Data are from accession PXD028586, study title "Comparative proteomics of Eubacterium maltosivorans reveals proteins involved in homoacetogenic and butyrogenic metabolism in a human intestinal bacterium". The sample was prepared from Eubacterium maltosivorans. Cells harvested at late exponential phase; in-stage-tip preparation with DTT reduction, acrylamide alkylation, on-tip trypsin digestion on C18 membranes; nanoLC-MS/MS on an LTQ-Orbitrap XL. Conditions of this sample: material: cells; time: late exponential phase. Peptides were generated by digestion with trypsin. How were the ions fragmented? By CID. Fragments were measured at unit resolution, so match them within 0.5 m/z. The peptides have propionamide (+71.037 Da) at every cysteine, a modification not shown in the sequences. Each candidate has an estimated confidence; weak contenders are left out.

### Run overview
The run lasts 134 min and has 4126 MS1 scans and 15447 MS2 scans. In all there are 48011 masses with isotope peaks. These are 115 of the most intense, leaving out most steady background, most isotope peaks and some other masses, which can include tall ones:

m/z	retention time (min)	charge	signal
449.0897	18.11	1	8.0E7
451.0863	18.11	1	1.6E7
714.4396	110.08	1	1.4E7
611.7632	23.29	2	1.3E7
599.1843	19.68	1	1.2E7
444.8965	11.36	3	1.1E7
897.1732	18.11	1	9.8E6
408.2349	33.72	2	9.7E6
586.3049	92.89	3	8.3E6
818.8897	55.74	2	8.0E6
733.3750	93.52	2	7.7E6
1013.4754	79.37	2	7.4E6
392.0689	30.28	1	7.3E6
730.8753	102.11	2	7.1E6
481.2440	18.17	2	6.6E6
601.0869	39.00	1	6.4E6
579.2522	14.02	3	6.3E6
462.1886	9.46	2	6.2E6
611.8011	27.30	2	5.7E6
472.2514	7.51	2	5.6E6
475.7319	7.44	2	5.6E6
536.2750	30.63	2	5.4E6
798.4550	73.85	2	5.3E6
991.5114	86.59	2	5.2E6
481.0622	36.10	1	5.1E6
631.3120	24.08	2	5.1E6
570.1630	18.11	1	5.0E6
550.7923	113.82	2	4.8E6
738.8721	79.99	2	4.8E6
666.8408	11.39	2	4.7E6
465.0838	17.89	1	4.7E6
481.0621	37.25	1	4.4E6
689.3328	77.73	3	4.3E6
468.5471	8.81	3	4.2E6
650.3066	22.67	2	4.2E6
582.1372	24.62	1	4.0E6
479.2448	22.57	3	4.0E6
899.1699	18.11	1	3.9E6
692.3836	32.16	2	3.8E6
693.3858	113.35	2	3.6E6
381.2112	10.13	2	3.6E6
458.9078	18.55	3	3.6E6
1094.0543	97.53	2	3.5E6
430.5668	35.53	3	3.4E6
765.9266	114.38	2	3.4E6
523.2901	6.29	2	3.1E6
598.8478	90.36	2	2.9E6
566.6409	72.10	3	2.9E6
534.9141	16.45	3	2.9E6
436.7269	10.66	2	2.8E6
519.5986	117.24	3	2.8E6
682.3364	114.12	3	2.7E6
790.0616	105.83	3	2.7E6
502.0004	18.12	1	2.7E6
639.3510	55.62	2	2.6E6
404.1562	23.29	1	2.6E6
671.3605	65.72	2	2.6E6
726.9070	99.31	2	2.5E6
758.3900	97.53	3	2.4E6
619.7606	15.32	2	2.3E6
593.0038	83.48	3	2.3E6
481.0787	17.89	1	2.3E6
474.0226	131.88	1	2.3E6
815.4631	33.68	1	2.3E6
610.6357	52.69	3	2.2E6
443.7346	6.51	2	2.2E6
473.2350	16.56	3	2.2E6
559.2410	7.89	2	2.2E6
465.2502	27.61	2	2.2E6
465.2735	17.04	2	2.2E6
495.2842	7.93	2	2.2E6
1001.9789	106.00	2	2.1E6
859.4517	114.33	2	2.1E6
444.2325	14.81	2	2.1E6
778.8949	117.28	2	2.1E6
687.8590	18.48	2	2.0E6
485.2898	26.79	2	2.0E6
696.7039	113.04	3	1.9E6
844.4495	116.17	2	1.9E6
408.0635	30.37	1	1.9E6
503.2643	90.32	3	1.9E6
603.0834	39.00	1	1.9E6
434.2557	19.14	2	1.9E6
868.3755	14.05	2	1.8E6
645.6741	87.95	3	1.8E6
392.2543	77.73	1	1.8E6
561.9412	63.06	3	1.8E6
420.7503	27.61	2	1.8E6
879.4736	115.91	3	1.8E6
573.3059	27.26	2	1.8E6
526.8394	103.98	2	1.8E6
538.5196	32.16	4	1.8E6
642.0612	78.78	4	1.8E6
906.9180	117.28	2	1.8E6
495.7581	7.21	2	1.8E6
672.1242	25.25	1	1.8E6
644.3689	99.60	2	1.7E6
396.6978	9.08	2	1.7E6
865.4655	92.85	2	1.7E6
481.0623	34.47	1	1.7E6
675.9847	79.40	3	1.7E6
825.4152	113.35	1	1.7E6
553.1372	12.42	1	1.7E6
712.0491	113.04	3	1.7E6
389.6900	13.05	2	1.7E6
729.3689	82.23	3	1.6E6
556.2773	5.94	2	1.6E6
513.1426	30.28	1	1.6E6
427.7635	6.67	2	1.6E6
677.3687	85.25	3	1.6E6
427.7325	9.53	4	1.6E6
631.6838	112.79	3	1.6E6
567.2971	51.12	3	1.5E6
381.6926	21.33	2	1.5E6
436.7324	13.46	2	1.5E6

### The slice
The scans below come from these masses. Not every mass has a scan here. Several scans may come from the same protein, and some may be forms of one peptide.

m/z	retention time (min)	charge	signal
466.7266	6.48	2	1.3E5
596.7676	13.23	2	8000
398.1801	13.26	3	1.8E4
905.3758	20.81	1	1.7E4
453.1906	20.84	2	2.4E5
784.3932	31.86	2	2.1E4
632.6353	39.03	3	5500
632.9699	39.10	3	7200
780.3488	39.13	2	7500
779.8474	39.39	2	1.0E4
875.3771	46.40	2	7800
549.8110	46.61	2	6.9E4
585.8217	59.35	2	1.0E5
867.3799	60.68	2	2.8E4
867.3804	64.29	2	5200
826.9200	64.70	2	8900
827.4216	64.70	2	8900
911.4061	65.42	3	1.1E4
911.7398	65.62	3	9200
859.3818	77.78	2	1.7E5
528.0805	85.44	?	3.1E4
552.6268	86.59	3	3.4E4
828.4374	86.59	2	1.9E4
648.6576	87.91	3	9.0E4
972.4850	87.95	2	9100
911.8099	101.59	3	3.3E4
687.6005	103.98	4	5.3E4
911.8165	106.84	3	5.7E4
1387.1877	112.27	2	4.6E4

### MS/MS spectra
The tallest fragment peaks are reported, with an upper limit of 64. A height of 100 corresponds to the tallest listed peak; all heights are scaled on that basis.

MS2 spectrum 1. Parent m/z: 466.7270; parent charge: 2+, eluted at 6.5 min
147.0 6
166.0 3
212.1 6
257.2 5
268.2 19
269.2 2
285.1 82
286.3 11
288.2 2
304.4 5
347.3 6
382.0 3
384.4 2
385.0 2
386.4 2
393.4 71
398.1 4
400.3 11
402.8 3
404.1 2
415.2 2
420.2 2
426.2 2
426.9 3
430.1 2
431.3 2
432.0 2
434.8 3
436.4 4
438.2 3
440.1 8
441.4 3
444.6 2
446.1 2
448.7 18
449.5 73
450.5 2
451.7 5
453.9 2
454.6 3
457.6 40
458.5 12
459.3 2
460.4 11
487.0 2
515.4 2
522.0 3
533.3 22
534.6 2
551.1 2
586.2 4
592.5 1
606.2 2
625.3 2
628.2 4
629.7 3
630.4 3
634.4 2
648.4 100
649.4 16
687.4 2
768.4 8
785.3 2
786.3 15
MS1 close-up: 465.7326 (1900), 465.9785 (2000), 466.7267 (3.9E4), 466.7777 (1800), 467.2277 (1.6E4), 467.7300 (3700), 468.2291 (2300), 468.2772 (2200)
Candidates:
1) FHN[+0.9840]GETVK [confident, 99%]
What each peak is: 147.0 -> y1, 257.2 -> a2, 268.2 -> b2-NH3, 285.1 -> b2, 347.3 -> y3, 393.4 -> y7 2+, 400.3 -> b3, 440.1 -> b4-NH3, 457.6 -> precursor-H2O 2+, 515.4 -> y5-H2O, 533.3 -> y5, 586.2 -> b5, 630.4 -> y6-H2O, 648.4 -> y6, 649.4 -> y6 13C, 687.4 -> b6, 768.4 -> b7-H2O or y7-NH3, 785.3 -> y7, 786.3 -> b7

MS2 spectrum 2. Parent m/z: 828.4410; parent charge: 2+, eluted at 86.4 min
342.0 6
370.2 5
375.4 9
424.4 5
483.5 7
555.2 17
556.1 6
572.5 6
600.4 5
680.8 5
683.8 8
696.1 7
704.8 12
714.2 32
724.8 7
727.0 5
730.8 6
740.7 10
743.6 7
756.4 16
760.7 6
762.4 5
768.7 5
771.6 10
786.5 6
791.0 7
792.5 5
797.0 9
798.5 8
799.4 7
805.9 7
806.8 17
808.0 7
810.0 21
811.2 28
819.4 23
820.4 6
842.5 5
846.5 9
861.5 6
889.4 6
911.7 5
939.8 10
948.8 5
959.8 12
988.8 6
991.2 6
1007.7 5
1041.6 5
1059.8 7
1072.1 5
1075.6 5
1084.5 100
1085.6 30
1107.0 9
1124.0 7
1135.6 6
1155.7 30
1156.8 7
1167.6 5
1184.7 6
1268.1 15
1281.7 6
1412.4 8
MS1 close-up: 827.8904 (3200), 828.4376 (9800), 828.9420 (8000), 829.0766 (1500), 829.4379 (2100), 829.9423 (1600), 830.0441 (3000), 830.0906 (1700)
Candidates:
1) NDGTLAPELIKEMPK [confident, 99%]
What each peak is: 370.2 -> b4-H2O, 375.4 -> y3, 555.2 -> b6-NH3, 556.1 -> b6-NH3 13C, 714.2 -> y13 2+, 771.6 -> y14 2+, 798.5 -> b8, 819.4 -> precursor-H2O 2+, 911.7 -> b9, 1084.5 -> y9, 1085.6 -> y9 13C, 1135.6 -> b11-NH3, 1155.7 -> y10, 1156.8 -> y10 13C, 1281.7 -> b12

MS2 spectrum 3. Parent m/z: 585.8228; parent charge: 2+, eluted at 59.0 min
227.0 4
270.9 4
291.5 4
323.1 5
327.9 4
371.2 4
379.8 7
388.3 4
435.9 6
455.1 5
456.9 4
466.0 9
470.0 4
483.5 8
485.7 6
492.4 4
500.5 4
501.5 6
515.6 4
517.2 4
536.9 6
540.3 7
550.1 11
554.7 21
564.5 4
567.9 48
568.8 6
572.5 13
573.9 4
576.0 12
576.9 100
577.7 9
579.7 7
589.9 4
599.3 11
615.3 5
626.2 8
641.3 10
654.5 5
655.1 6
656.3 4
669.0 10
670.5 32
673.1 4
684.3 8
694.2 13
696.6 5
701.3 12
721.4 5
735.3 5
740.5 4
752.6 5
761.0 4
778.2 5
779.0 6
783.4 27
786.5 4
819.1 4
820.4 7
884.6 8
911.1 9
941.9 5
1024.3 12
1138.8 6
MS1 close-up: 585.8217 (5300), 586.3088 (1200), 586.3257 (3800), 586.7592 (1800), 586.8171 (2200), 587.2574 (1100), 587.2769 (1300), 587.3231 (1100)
Candidates:
1) NDGTLAPELIK [fairly confident, 95%]
What each peak is: 388.3 -> b4, 576.9 -> precursor-H2O 2+, 577.7 -> precursor-NH3 2+, 599.3 -> y5, 641.3 -> a7, 670.5 -> y6, 783.4 -> y7, 884.6 -> y8, 911.1 -> b9, 1024.3 -> b10

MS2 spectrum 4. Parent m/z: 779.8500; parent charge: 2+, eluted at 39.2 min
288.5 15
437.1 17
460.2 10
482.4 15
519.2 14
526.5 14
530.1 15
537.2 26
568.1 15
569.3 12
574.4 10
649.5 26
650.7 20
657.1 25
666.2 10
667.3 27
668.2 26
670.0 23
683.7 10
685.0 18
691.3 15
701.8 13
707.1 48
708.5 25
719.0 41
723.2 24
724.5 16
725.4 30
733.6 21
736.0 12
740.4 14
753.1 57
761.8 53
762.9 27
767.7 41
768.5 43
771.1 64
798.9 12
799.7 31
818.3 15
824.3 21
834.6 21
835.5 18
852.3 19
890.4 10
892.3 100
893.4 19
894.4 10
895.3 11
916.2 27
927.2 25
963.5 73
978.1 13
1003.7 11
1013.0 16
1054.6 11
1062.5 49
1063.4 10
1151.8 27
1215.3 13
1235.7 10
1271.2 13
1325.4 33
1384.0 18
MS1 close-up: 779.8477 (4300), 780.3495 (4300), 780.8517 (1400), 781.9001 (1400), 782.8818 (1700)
Candidates:
1) MDSYVAGQGIECSK [confident, 99%]
What each peak is: 482.4 -> y9 2+, 519.2 -> y4-H2O, 537.2 -> y4, 657.1 -> y12 2+, 667.3 -> b6, 707.1 -> y6, 771.1 -> precursor-H2O 2+, 818.3 -> y7-NH3, 852.3 -> b8, 892.3 -> y8, 893.4 -> y8 13C, 963.5 -> y9, 1062.5 -> y10, 1063.4 -> y10 13C, 1325.4 -> b12

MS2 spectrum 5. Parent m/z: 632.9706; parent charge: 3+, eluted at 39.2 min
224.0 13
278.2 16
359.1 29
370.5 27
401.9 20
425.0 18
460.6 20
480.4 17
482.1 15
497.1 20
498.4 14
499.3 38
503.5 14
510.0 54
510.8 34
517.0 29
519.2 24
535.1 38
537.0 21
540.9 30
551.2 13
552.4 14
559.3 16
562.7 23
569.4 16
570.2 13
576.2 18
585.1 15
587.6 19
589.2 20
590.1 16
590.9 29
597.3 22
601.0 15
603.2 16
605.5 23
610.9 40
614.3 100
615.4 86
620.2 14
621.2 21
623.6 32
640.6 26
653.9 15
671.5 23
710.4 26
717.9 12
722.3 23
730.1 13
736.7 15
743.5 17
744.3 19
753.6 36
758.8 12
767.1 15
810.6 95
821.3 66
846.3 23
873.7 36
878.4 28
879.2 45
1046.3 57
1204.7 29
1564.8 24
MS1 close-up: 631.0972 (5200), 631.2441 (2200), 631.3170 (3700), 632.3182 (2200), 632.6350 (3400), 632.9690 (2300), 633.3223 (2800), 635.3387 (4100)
Candidates:
1) FEDYHGEPAKNAGVSFK via the M+1 peak [confident, 98%]
What each peak is: 480.4 -> y4, 510.0 -> y10 2+, 535.1 -> b15 3+, 540.9 -> y15 3+, 603.2 -> y12 2+, 671.5 -> y13 2+ or b12-H2O 2+, 722.3 -> y7, 758.8 -> b14 2+, 810.6 -> y15 2+, 878.4 -> b7, 1046.3 -> b9, 1204.7 -> y12

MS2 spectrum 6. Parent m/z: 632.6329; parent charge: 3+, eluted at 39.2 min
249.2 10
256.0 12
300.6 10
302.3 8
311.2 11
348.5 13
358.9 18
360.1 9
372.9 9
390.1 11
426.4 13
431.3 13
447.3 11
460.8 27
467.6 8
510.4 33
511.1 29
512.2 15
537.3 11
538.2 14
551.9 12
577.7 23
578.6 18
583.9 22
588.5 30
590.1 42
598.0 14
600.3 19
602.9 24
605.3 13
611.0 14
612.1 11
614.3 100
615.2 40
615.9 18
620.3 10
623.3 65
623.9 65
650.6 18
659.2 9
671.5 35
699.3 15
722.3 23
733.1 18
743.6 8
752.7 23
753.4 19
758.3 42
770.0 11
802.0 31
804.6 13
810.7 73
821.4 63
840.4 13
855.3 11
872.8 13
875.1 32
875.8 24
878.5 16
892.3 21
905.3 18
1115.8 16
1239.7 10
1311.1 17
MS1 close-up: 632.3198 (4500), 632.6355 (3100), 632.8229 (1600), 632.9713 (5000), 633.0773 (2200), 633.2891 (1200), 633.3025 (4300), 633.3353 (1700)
Candidates:
1) FEDYHGEPAKNAGVSFK [fairly confident, 95%]
What each peak is: 249.2 -> a2, 537.3 -> y5, 583.9 -> y16 3+ or b16 3+, 602.9 -> y12 2+, 671.5 -> y13 2+, 722.3 -> y7, 758.3 -> b14 2+, 802.0 -> b15 2+, 810.7 -> y15 2+, 875.1 -> y16 2+, 875.8 -> b16 2+, 878.5 -> b7

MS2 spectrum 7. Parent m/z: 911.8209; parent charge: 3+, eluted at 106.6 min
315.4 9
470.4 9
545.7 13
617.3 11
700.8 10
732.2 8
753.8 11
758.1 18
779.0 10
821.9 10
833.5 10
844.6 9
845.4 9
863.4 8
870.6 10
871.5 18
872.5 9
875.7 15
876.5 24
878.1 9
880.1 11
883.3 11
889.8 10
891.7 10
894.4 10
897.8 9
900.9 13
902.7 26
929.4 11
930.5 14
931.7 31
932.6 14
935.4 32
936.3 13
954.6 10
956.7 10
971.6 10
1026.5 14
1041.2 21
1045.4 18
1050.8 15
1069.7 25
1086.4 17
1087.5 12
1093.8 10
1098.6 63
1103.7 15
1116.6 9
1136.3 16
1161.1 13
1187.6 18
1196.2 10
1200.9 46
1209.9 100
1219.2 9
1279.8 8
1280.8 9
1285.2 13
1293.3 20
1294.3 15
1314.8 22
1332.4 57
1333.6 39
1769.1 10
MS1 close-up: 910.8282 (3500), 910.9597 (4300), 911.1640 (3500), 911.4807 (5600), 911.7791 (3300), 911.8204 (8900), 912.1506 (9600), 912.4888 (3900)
Candidates:
1) EALSYAIDREAICKDLLNGTAVPAK via the M+1 peak [fairly confident, 85%]
What each peak is: 315.4 -> y3, 545.7 -> b14 3+, 617.3 -> b6-H2O, 700.8 -> y13 2+, 753.8 -> b13 2+, 863.4 -> b8, 870.6 -> y9, 875.7 -> b15 2+, 931.7 -> b16 2+, 935.4 -> y17 2+, 1045.4 -> b18 2+, 1098.6 -> y11, 1209.9 -> b22 2+, 1332.4 -> b12, 1333.6 -> b12 13C

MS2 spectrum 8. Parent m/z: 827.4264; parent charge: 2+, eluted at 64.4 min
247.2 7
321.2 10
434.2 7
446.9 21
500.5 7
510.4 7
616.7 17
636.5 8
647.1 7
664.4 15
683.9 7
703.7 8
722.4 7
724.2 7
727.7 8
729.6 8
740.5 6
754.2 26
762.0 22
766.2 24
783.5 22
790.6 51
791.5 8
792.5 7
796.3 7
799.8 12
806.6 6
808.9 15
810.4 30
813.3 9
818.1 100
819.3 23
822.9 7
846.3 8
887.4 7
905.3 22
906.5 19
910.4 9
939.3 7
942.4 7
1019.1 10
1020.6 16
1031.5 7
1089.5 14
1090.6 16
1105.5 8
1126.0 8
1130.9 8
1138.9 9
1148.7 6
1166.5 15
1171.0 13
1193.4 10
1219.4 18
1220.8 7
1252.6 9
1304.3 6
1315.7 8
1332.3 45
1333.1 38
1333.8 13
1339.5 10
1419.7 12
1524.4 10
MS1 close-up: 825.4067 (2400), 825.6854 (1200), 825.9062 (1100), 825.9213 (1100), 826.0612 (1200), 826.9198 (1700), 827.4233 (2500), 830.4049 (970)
Candidates:
1) EALSYAIDREAICK via the M+1 peak [confident, 99%]
What each peak is: 321.2 -> y2, 434.2 -> y3, 790.6 -> y6, 791.5 -> y6 13C, 818.1 -> precursor-H2O 2+, 887.4 -> y7-H2O, 905.3 -> y7, 1089.5 -> y9, 1148.7 -> b10, 1219.4 -> b11, 1252.6 -> y10, 1332.3 -> b12, 1333.1 -> b12 13C, 1339.5 -> y11

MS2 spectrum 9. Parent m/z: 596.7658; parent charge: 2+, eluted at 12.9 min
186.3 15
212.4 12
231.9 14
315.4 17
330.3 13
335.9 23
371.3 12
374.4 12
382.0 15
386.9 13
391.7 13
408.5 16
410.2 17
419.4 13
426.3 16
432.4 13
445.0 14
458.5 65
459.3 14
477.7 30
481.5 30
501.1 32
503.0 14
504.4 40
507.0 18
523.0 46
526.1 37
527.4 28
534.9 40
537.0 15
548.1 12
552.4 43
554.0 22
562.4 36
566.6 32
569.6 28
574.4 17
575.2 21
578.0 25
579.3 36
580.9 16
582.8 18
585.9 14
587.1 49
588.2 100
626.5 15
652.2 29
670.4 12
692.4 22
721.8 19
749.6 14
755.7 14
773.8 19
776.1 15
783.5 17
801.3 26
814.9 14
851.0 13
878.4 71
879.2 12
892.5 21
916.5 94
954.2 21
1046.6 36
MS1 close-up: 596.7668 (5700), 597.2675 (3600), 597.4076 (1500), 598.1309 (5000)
Candidates:
1) FEDYHGEPAK [confident, 99%]
What each peak is: 315.4 -> y3, 426.3 -> y4-H2O, 501.1 -> y5, 527.4 -> a4, 588.2 -> precursor-H2O 2+, 692.4 -> b5, 801.3 -> y7, 878.4 -> b7, 879.2 -> b7 13C, 916.5 -> y8, 1046.6 -> b9

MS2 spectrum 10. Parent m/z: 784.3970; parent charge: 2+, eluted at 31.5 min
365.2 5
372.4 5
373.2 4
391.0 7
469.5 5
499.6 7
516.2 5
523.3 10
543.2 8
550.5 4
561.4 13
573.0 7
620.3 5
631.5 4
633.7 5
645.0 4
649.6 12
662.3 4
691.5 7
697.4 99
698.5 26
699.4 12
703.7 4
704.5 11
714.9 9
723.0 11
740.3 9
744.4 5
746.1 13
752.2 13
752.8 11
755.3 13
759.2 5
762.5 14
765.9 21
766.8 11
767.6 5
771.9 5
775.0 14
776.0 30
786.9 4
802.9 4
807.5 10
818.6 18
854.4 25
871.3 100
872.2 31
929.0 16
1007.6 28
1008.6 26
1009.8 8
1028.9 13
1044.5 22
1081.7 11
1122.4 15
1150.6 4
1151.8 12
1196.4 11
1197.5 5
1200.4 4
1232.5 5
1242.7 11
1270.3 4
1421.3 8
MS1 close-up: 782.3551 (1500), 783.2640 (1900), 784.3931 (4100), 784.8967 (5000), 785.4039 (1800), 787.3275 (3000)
Candidates:
1) VAM[+15.9949]QDPNVPIDPQK [confident, 99%]
What each peak is: 372.4 -> y3, 543.2 -> b5-H2O, 561.4 -> b5, 697.4 -> y6, 698.5 -> y6 13C, 744.4 -> a7, 755.3 -> b7-NH3, 854.4 -> b8-NH3, 871.3 -> b8, 872.2 -> b8 13C, 1007.6 -> y9, 1081.7 -> b10, 1122.4 -> y10, 1196.4 -> b11, 1197.5 -> b11 13C, 1232.5 -> y11-H2O

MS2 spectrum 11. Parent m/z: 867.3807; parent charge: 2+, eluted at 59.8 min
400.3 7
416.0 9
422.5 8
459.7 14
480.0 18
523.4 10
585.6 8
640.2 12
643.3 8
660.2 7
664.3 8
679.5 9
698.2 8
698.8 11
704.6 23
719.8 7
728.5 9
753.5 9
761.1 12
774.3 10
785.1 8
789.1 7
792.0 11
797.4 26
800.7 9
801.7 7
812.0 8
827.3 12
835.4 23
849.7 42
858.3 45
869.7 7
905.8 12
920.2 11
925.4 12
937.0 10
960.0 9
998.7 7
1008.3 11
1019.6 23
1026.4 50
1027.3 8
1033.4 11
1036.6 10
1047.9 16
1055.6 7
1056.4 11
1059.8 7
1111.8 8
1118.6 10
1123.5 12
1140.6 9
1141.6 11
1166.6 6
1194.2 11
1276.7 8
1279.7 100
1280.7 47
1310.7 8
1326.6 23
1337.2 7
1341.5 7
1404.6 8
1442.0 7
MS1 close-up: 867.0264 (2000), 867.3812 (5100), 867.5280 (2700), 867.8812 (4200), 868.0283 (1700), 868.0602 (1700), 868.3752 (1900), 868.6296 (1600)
Candidates:
1) FMEDANTQVM[+15.9949]EFQK [confident, 99%]
What each peak is: 523.4 -> b4, 698.2 -> y5, 728.5 -> y12 2+, 797.4 -> y6, 858.3 -> precursor-H2O 2+, 920.2 -> b8-NH3, 925.4 -> y7, 1026.4 -> y8, 1027.3 -> y8 13C, 1123.5 -> y9-NH3, 1140.6 -> y9, 1166.6 -> b10-NH3, 1326.6 -> y11

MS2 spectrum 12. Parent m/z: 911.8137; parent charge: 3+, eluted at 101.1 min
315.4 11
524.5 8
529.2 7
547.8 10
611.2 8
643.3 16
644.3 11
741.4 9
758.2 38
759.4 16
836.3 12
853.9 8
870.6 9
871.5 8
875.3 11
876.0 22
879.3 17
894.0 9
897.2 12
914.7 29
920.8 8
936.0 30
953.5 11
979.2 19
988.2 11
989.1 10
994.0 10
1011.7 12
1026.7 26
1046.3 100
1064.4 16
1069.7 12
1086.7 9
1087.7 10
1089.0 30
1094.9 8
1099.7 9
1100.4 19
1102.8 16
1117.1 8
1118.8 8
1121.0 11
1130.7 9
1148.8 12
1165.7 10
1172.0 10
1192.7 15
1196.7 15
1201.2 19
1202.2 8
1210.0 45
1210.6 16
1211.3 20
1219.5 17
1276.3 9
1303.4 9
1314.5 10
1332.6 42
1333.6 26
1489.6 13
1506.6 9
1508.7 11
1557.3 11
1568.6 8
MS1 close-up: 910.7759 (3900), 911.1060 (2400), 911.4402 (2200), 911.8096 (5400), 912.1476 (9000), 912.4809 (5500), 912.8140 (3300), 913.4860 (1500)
Candidates:
1) EALSYAIDREAICKDLLN[+0.9840]GTAVPAK [fairly confident, 95%]
What each peak is: 529.2 -> y15 3+, 643.3 -> y7, 758.2 -> y8 or y14 2+, 875.3 -> b15 2+, 936.0 -> y17 2+, 994.0 -> y18 2+, 1046.3 -> b18 2+, 1099.7 -> y11, 1210.0 -> b22 2+, 1219.5 -> b11, 1332.6 -> b12, 1333.6 -> b12 13C, 1506.6 -> b13, 1568.6 -> y15-NH3

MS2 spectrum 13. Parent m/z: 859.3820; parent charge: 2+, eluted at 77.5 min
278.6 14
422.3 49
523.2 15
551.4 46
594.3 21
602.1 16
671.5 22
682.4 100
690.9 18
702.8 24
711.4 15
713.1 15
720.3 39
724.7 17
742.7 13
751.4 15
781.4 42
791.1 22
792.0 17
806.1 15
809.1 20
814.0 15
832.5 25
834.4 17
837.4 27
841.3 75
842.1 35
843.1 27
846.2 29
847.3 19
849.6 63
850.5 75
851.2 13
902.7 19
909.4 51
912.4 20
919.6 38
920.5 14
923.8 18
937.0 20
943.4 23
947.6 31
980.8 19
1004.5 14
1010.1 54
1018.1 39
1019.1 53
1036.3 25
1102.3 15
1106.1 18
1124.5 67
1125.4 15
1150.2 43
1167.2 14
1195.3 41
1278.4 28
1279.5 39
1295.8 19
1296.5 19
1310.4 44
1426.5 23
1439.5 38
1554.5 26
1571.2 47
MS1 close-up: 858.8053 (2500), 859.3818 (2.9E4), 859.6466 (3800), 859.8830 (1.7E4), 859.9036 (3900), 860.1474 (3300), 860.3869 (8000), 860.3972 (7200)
Compared with scan 11, the neutral mass is about 16.00 Da lighter. The peaks in common include scan 11's b4. Moved by the same mass: that scan's y5 to 682.4, y6 to 781.4, y7 to 909.4, y8 to 1010.1, y9 to 1124.5.
Candidates:
1) FMEDANTQVMEFQK [confident, 99%]
What each peak is: 422.3 -> y3, 523.2 -> b4, 551.4 -> y4, 594.3 -> b5, 682.4 -> y5, 711.4 -> y12-H2O 2+, 720.3 -> y12 2+, 781.4 -> y6, 809.1 -> b7, 850.5 -> precursor-H2O 2+, 909.4 -> y7, 1010.1 -> y8, 1036.3 -> b9, 1124.5 -> y9, 1125.4 -> y9 13C, 1167.2 -> b10, 1195.3 -> y10, 1278.4 -> b11-H2O, 1310.4 -> y11, 1426.5 -> b12-NH3, 1439.5 -> y12, 1554.5 -> b13-NH3

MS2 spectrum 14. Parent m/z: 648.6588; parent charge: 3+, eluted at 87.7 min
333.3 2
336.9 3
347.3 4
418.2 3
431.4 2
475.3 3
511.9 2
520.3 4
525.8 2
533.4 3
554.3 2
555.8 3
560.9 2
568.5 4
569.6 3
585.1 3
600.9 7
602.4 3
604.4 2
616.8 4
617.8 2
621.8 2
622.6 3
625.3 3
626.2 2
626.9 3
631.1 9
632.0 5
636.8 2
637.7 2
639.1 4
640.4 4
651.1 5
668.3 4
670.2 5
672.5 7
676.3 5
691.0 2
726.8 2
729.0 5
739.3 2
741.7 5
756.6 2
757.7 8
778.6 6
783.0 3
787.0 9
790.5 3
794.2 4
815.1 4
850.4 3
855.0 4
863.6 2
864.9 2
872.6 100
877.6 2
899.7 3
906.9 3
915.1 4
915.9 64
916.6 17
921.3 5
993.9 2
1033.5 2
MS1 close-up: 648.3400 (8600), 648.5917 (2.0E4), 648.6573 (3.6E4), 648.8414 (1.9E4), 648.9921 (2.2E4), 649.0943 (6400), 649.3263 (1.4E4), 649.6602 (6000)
Candidates:
1) ISDDGLTYSFELKDNVK [confident, 99%]
What each peak is: 475.3 -> y4, 872.6 -> y15 2+, 915.9 -> y16 2+

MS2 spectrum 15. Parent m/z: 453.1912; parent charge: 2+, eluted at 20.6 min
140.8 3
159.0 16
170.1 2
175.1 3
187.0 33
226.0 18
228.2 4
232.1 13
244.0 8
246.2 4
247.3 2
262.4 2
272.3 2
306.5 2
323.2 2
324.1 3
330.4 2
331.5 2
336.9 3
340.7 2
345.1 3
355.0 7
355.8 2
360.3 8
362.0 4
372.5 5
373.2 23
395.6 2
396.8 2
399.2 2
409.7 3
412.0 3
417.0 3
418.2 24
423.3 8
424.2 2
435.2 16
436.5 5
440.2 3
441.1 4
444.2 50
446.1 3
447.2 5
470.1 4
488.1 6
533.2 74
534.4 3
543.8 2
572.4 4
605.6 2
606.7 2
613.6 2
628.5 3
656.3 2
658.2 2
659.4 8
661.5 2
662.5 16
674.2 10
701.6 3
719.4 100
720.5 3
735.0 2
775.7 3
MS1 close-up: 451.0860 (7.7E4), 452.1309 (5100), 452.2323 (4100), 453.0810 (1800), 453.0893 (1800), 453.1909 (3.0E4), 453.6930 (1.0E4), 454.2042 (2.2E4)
Candidates:
1) DAGEDWGR [confident, 99%]
What each peak is: 175.1 -> y1, 187.0 -> b2, 226.0 -> b3-H2O, 232.1 -> y2, 244.0 -> b3, 373.2 -> b4, 395.6 -> y7 2+, 418.2 -> y3, 444.2 -> precursor-H2O 2+, 470.1 -> b5-H2O, 488.1 -> b5, 533.2 -> y4, 534.4 -> y4 13C, 662.5 -> y5, 674.2 -> b6, 719.4 -> y6, 720.5 -> y6 13C

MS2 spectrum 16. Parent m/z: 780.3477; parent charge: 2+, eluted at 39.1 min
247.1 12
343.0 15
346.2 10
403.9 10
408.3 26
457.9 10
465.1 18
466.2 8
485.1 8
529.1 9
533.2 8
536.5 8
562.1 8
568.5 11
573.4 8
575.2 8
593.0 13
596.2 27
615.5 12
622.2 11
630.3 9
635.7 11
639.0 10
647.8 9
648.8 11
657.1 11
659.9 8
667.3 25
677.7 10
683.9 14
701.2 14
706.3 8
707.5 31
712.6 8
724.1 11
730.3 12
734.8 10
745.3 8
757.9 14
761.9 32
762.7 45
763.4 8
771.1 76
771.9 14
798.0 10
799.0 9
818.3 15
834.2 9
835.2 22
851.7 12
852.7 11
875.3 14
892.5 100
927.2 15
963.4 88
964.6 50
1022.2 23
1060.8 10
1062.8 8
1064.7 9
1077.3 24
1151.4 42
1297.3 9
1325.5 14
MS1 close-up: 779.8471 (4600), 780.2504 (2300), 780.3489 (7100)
Candidates:
1) MDSYVAGQGIECSK via the M+1 peak [confident, 99%]
What each peak is: 247.1 -> b2, 408.3 -> y3, 596.2 -> b5, 667.3 -> b6, 706.3 -> b7-H2O, 707.5 -> y6, 724.1 -> b7, 771.1 -> precursor-H2O 2+, 818.3 -> y7-NH3, 834.2 -> b8-H2O, 835.2 -> y7 or b8-NH3, 875.3 -> y8-NH3, 892.5 -> y8, 963.4 -> y9, 1151.4 -> b11, 1325.5 -> b12

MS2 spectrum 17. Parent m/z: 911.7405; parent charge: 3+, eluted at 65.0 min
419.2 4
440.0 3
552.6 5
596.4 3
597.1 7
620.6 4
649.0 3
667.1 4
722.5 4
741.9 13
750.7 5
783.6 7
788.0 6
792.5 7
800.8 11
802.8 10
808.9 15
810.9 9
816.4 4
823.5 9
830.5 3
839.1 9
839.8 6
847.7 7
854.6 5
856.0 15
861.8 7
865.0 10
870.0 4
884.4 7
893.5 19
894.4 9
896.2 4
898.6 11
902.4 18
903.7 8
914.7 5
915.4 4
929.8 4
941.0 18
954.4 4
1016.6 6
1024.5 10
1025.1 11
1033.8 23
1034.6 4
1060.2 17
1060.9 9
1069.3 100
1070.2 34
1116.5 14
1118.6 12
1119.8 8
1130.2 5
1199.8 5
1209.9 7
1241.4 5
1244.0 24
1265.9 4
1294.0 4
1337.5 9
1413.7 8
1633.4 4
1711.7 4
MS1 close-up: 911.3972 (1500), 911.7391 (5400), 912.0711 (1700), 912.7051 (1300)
Candidates:
1) MDSYVAGQGIECSKFEDYHGEPAK via the M+1 peak [leaning, 80%]
2) MDSYVAGQ[+0.9840]GIECSKFEDYHGEPAK [doubtful, 5%]
A deamidated peptide is hard to tell from a heavier isotope of the unmodified one.
What each peak is under the best match: 596.4 -> b5, 597.1 -> y10 2+, 667.1 -> b6, 800.8 -> y21 3+ or b21-H2O 3+, 839.1 -> b22 3+, 856.0 -> y14 2+, 941.0 -> y16 2+, 1024.5 -> y18-H2O 2+, 1033.8 -> y18 2+, 1060.2 -> y19-H2O 2+, 1069.3 -> y19 2+, 1116.5 -> b19 2+, 1118.6 -> y20 2+, 1244.0 -> y22 2+

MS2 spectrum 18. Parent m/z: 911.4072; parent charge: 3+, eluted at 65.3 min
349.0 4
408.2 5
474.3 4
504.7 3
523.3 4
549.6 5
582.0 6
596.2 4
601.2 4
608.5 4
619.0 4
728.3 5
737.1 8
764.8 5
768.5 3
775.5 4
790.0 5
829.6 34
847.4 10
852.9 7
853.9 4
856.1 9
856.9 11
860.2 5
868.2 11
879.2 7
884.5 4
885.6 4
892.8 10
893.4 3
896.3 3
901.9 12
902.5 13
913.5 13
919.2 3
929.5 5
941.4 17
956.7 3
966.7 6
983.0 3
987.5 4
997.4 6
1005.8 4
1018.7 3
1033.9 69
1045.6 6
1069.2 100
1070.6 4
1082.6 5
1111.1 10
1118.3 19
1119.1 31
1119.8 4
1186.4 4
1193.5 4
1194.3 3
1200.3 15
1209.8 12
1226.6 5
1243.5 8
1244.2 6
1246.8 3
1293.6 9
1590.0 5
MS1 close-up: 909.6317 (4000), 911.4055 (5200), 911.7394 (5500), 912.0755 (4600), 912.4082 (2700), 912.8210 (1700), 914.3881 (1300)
Candidates:
1) MDSYVAGQGIECSKFEDYHGEPAK [fairly confident, 90%]
What each peak is: 523.3 -> y9 2+, 596.2 -> b5, 829.6 -> y22 3+, 856.1 -> y14 2+, 856.9 -> b23-H2O 3+, 868.2 -> y23 3+, 966.7 -> b17 2+, 1033.9 -> y18 2+, 1045.6 -> y9, 1069.2 -> y19 2+, 1118.3 -> y20 2+, 1200.3 -> y21 2+, 1209.8 -> b21 2+, 1243.5 -> y22 2+, 1293.6 -> b23 2+

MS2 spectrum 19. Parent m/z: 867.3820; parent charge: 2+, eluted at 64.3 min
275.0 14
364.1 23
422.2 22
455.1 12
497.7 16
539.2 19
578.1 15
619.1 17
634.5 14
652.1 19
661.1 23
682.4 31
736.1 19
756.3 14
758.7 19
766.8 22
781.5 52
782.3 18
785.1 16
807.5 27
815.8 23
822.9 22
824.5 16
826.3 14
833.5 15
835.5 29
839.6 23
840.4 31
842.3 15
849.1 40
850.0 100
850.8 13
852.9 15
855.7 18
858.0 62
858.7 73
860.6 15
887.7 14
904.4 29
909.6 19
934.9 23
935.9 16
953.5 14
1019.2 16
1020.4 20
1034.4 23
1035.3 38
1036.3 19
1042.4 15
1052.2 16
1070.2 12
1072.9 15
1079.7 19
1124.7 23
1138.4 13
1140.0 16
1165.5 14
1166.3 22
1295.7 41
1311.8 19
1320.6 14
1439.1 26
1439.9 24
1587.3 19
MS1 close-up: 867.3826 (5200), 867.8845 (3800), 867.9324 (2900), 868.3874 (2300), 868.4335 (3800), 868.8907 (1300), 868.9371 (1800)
Compared with scan 13, this peptide measures about 16.00 Da heavier. The peaks in common include scan 13's y3, y5, y6, y7, y9 and y12. Moved by the same mass: that scan's b4 to 539.2.
Candidates:
1) FM[+15.9949]EDANTQVMEFQK [confident, 99%]
What each peak is: 275.0 -> y2, 422.2 -> y3, 539.2 -> b4, 682.4 -> y5, 781.5 -> y6, 782.3 -> y6 13C, 858.7 -> precursor-H2O 2+, 909.6 -> y7, 953.5 -> b8, 1034.4 -> b9-H2O, 1124.7 -> y9, 1165.5 -> b10-H2O, 1439.9 -> y12

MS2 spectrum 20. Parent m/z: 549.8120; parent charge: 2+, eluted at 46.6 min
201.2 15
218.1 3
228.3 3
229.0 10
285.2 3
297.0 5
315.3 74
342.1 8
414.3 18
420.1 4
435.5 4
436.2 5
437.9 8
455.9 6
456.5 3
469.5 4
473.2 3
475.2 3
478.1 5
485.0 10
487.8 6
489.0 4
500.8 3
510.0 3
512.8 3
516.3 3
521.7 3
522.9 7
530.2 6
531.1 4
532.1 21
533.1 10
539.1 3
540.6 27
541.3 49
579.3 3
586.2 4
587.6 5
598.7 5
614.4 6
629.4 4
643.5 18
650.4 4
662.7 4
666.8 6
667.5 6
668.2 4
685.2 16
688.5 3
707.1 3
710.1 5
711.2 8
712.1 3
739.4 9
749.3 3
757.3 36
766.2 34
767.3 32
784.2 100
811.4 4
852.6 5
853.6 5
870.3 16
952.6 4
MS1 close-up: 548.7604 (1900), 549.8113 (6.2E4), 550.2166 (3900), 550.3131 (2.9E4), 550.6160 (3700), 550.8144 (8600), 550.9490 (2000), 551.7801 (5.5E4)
Candidates:
1) DLLNGTAVPAK [confident, 99%]
What each peak is: 201.2 -> a2 or y2-NH3, 218.1 -> y2, 229.0 -> b2, 315.3 -> y3, 342.1 -> b3, 414.3 -> y4, 437.9 -> b4-H2O, 485.0 -> y5, 540.6 -> precursor-H2O 2+, 614.4 -> b6, 643.5 -> y7, 685.2 -> b7, 739.4 -> y8-H2O, 757.3 -> y8, 766.2 -> b8-H2O, 784.2 -> b8, 870.3 -> y9

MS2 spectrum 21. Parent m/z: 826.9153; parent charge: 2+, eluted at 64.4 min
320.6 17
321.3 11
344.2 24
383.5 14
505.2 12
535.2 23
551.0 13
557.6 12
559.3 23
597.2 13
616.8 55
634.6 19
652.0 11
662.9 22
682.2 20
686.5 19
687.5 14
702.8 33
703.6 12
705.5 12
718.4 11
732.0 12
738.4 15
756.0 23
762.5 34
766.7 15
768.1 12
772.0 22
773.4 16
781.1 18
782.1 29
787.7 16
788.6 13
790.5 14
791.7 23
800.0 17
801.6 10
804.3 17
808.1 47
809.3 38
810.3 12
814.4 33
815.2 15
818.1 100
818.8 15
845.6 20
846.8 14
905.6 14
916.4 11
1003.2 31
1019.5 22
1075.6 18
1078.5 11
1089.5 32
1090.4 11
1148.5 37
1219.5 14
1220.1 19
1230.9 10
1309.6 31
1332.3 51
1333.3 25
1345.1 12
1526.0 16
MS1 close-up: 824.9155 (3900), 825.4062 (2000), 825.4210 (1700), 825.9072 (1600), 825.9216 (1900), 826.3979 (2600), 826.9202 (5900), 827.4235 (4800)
Candidates:
1) EALSYAIDREAICK [confident, 99%]
What each peak is: 505.2 -> y4, 762.5 -> y13 2+, 773.4 -> y6-NH3, 790.5 -> y6, 818.1 -> precursor-H2O 2+, 1019.5 -> b9, 1089.5 -> y9, 1090.4 -> y9 13C, 1148.5 -> b10, 1219.5 -> b11

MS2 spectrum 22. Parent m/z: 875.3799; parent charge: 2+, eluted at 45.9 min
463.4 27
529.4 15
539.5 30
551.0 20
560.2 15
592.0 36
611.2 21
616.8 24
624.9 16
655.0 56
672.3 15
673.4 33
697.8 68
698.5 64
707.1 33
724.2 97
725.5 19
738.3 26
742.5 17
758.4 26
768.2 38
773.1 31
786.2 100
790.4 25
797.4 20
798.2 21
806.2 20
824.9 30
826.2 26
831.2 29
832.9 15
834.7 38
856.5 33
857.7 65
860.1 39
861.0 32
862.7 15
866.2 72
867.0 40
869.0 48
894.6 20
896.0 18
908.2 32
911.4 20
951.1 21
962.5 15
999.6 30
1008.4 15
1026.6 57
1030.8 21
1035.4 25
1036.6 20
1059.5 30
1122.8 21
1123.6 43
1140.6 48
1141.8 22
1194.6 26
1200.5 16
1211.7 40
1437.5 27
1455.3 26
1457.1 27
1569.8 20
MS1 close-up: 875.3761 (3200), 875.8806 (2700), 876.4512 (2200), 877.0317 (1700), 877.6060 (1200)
Against scan 19, the neutral mass is about 16.00 Da heavier. Shifted by that mass: scan 19's y5 to 698.5, y6 to 797.4, y9 to 1140.6.
Candidates:
1) FM[+15.9949]EDANTQVM[+15.9949]EFQK [confident, 99%]
What each peak is: 463.4 -> y7 2+, 698.5 -> y5, 724.2 -> b6, 797.4 -> y6, 866.2 -> precursor-H2O 2+, 1026.6 -> y8, 1035.4 -> b9-NH3, 1036.6 -> b9-NH3 13C, 1140.6 -> y9, 1141.8 -> y9 13C, 1194.6 -> y10-NH3, 1211.7 -> y10

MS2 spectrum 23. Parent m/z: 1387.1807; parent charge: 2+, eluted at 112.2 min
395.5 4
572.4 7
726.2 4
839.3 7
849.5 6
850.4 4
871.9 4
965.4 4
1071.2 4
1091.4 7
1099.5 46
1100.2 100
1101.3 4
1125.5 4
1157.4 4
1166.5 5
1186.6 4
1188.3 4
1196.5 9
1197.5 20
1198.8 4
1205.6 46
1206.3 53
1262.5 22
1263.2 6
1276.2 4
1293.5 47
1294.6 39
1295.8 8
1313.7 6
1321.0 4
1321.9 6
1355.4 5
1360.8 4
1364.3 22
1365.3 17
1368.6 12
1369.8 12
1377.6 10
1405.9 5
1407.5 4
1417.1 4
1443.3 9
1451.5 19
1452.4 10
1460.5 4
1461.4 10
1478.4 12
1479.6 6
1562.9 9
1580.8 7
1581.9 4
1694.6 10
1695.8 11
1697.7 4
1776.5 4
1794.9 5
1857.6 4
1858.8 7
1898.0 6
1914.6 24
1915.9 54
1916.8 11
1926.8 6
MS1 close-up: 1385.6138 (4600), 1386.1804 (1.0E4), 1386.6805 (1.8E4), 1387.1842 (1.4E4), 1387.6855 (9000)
Candidates:
1) TFLPDGLIGYN[+0.9840]ESAPAFEYNPEKAK via the M+1 peak [leaning, 80%]
What each peak is: 572.4 -> y5, 839.3 -> b8-H2O, 849.5 -> y7, 850.4 -> y7 13C, 1100.2 -> y20 2+, 1125.5 -> y9, 1157.4 -> y21 2+, 1196.5 -> y10, 1206.3 -> y22 2+, 1262.5 -> y23 2+, 1293.5 -> y11, 1294.6 -> y11 13C, 1364.3 -> y12, 1365.3 -> y12 13C, 1377.6 -> precursor-H2O 2+, 1451.5 -> y13, 1452.4 -> y13 13C, 1580.8 -> y14, 1581.9 -> y14 13C, 1695.8 -> y15, 1794.9 -> b17, 1858.8 -> y16, 1915.9 -> y17, 1916.8 -> y17 13C

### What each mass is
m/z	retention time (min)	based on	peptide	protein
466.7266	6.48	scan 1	FHN[+0.9840]GETVK	ABC transporter substrate-binding protein (A0A4P9C9G0)
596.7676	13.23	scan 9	FEDYHGEPAK	ABC transporter substrate-binding protein (A0A4P9C9G0)
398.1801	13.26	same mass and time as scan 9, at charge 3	FEDYHGEPAK	ABC transporter substrate-binding protein (A0A4P9C9G0)
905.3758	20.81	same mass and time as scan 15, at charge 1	DAGEDWGR	ABC transporter substrate-binding protein (A0A4P9C9G0)
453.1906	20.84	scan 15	DAGEDWGR	ABC transporter substrate-binding protein (A0A4P9C9G0)
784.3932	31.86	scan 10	VAM[+15.9949]QDPNVPIDPQK	ABC transporter substrate-binding protein (A0A4P9C9G0)
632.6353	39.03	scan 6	FEDYHGEPAKNAGVSFK	ABC transporter substrate-binding protein (A0A4P9C9G0)
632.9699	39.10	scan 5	FEDYHGEPAKNAGVSFK via the M+1 peak	ABC transporter substrate-binding protein (A0A4P9C9G0)
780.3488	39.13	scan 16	MDSYVAGQGIECSK via the M+1 peak	ABC transporter substrate-binding protein (A0A4P9C9G0)
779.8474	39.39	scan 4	MDSYVAGQGIECSK	ABC transporter substrate-binding protein (A0A4P9C9G0)
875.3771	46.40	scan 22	FM[+15.9949]EDANTQVM[+15.9949]EFQK	ABC transporter substrate-binding protein (A0A4P9C9G0)
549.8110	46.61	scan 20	DLLNGTAVPAK	ABC transporter substrate-binding protein (A0A4P9C9G0)
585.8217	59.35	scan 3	NDGTLAPELIK	ABC transporter substrate-binding protein (A0A4P9C9G0)
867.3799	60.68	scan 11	FMEDANTQVM[+15.9949]EFQK	ABC transporter substrate-binding protein (A0A4P9C9G0)
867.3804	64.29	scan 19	FM[+15.9949]EDANTQVMEFQK	ABC transporter substrate-binding protein (A0A4P9C9G0)
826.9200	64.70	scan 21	EALSYAIDREAICK	ABC transporter substrate-binding protein (A0A4P9C9G0)
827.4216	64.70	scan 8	EALSYAIDREAICK via the M+1 peak	ABC transporter substrate-binding protein (A0A4P9C9G0)
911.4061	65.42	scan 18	MDSYVAGQGIECSKFEDYHGEPAK	ABC transporter substrate-binding protein (A0A4P9C9G0)
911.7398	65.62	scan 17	MDSYVAGQGIECSKFEDYHGEPAK via the M+1 peak (uncertain)	ABC transporter substrate-binding protein (A0A4P9C9G0)
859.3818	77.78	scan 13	FMEDANTQVMEFQK	ABC transporter substrate-binding protein (A0A4P9C9G0)
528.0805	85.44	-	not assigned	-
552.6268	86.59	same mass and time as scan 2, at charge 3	NDGTLAPELIKEMPK	ABC transporter substrate-binding protein (A0A4P9C9G0)
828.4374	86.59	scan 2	NDGTLAPELIKEMPK	ABC transporter substrate-binding protein (A0A4P9C9G0)
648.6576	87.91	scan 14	ISDDGLTYSFELKDNVK	ABC transporter substrate-binding protein (A0A4P9C9G0)
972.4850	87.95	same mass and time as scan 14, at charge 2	ISDDGLTYSFELKDNVK	ABC transporter substrate-binding protein (A0A4P9C9G0)
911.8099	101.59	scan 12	EALSYAIDREAICKDLLN[+0.9840]GTAVPAK	ABC transporter substrate-binding protein (A0A4P9C9G0)
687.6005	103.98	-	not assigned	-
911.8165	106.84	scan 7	EALSYAIDREAICKDLLNGTAVPAK via the M+1 peak	ABC transporter substrate-binding protein (A0A4P9C9G0)
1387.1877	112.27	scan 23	TFLPDGLIGYN[+0.9840]ESAPAFEYNPEKAK via the M+1 peak (uncertain)	ABC transporter substrate-binding protein (A0A4P9C9G0), if the peptide is right

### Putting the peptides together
- Scans 1, 2, 3, 4, 5, 6, 7, 8, 9, 10, 11, 12, 13, 14, 15, 16, 17, 18, 19, 20, 21 and 22: 14 peptides of ABC transporter substrate-binding protein (CPZ25_008150, A0A4P9C9G0). These scans cover residues 41-54, 76-115, 194-201, 212-256 and 307-331 of its 526 residues. Scan 23 may belong here too.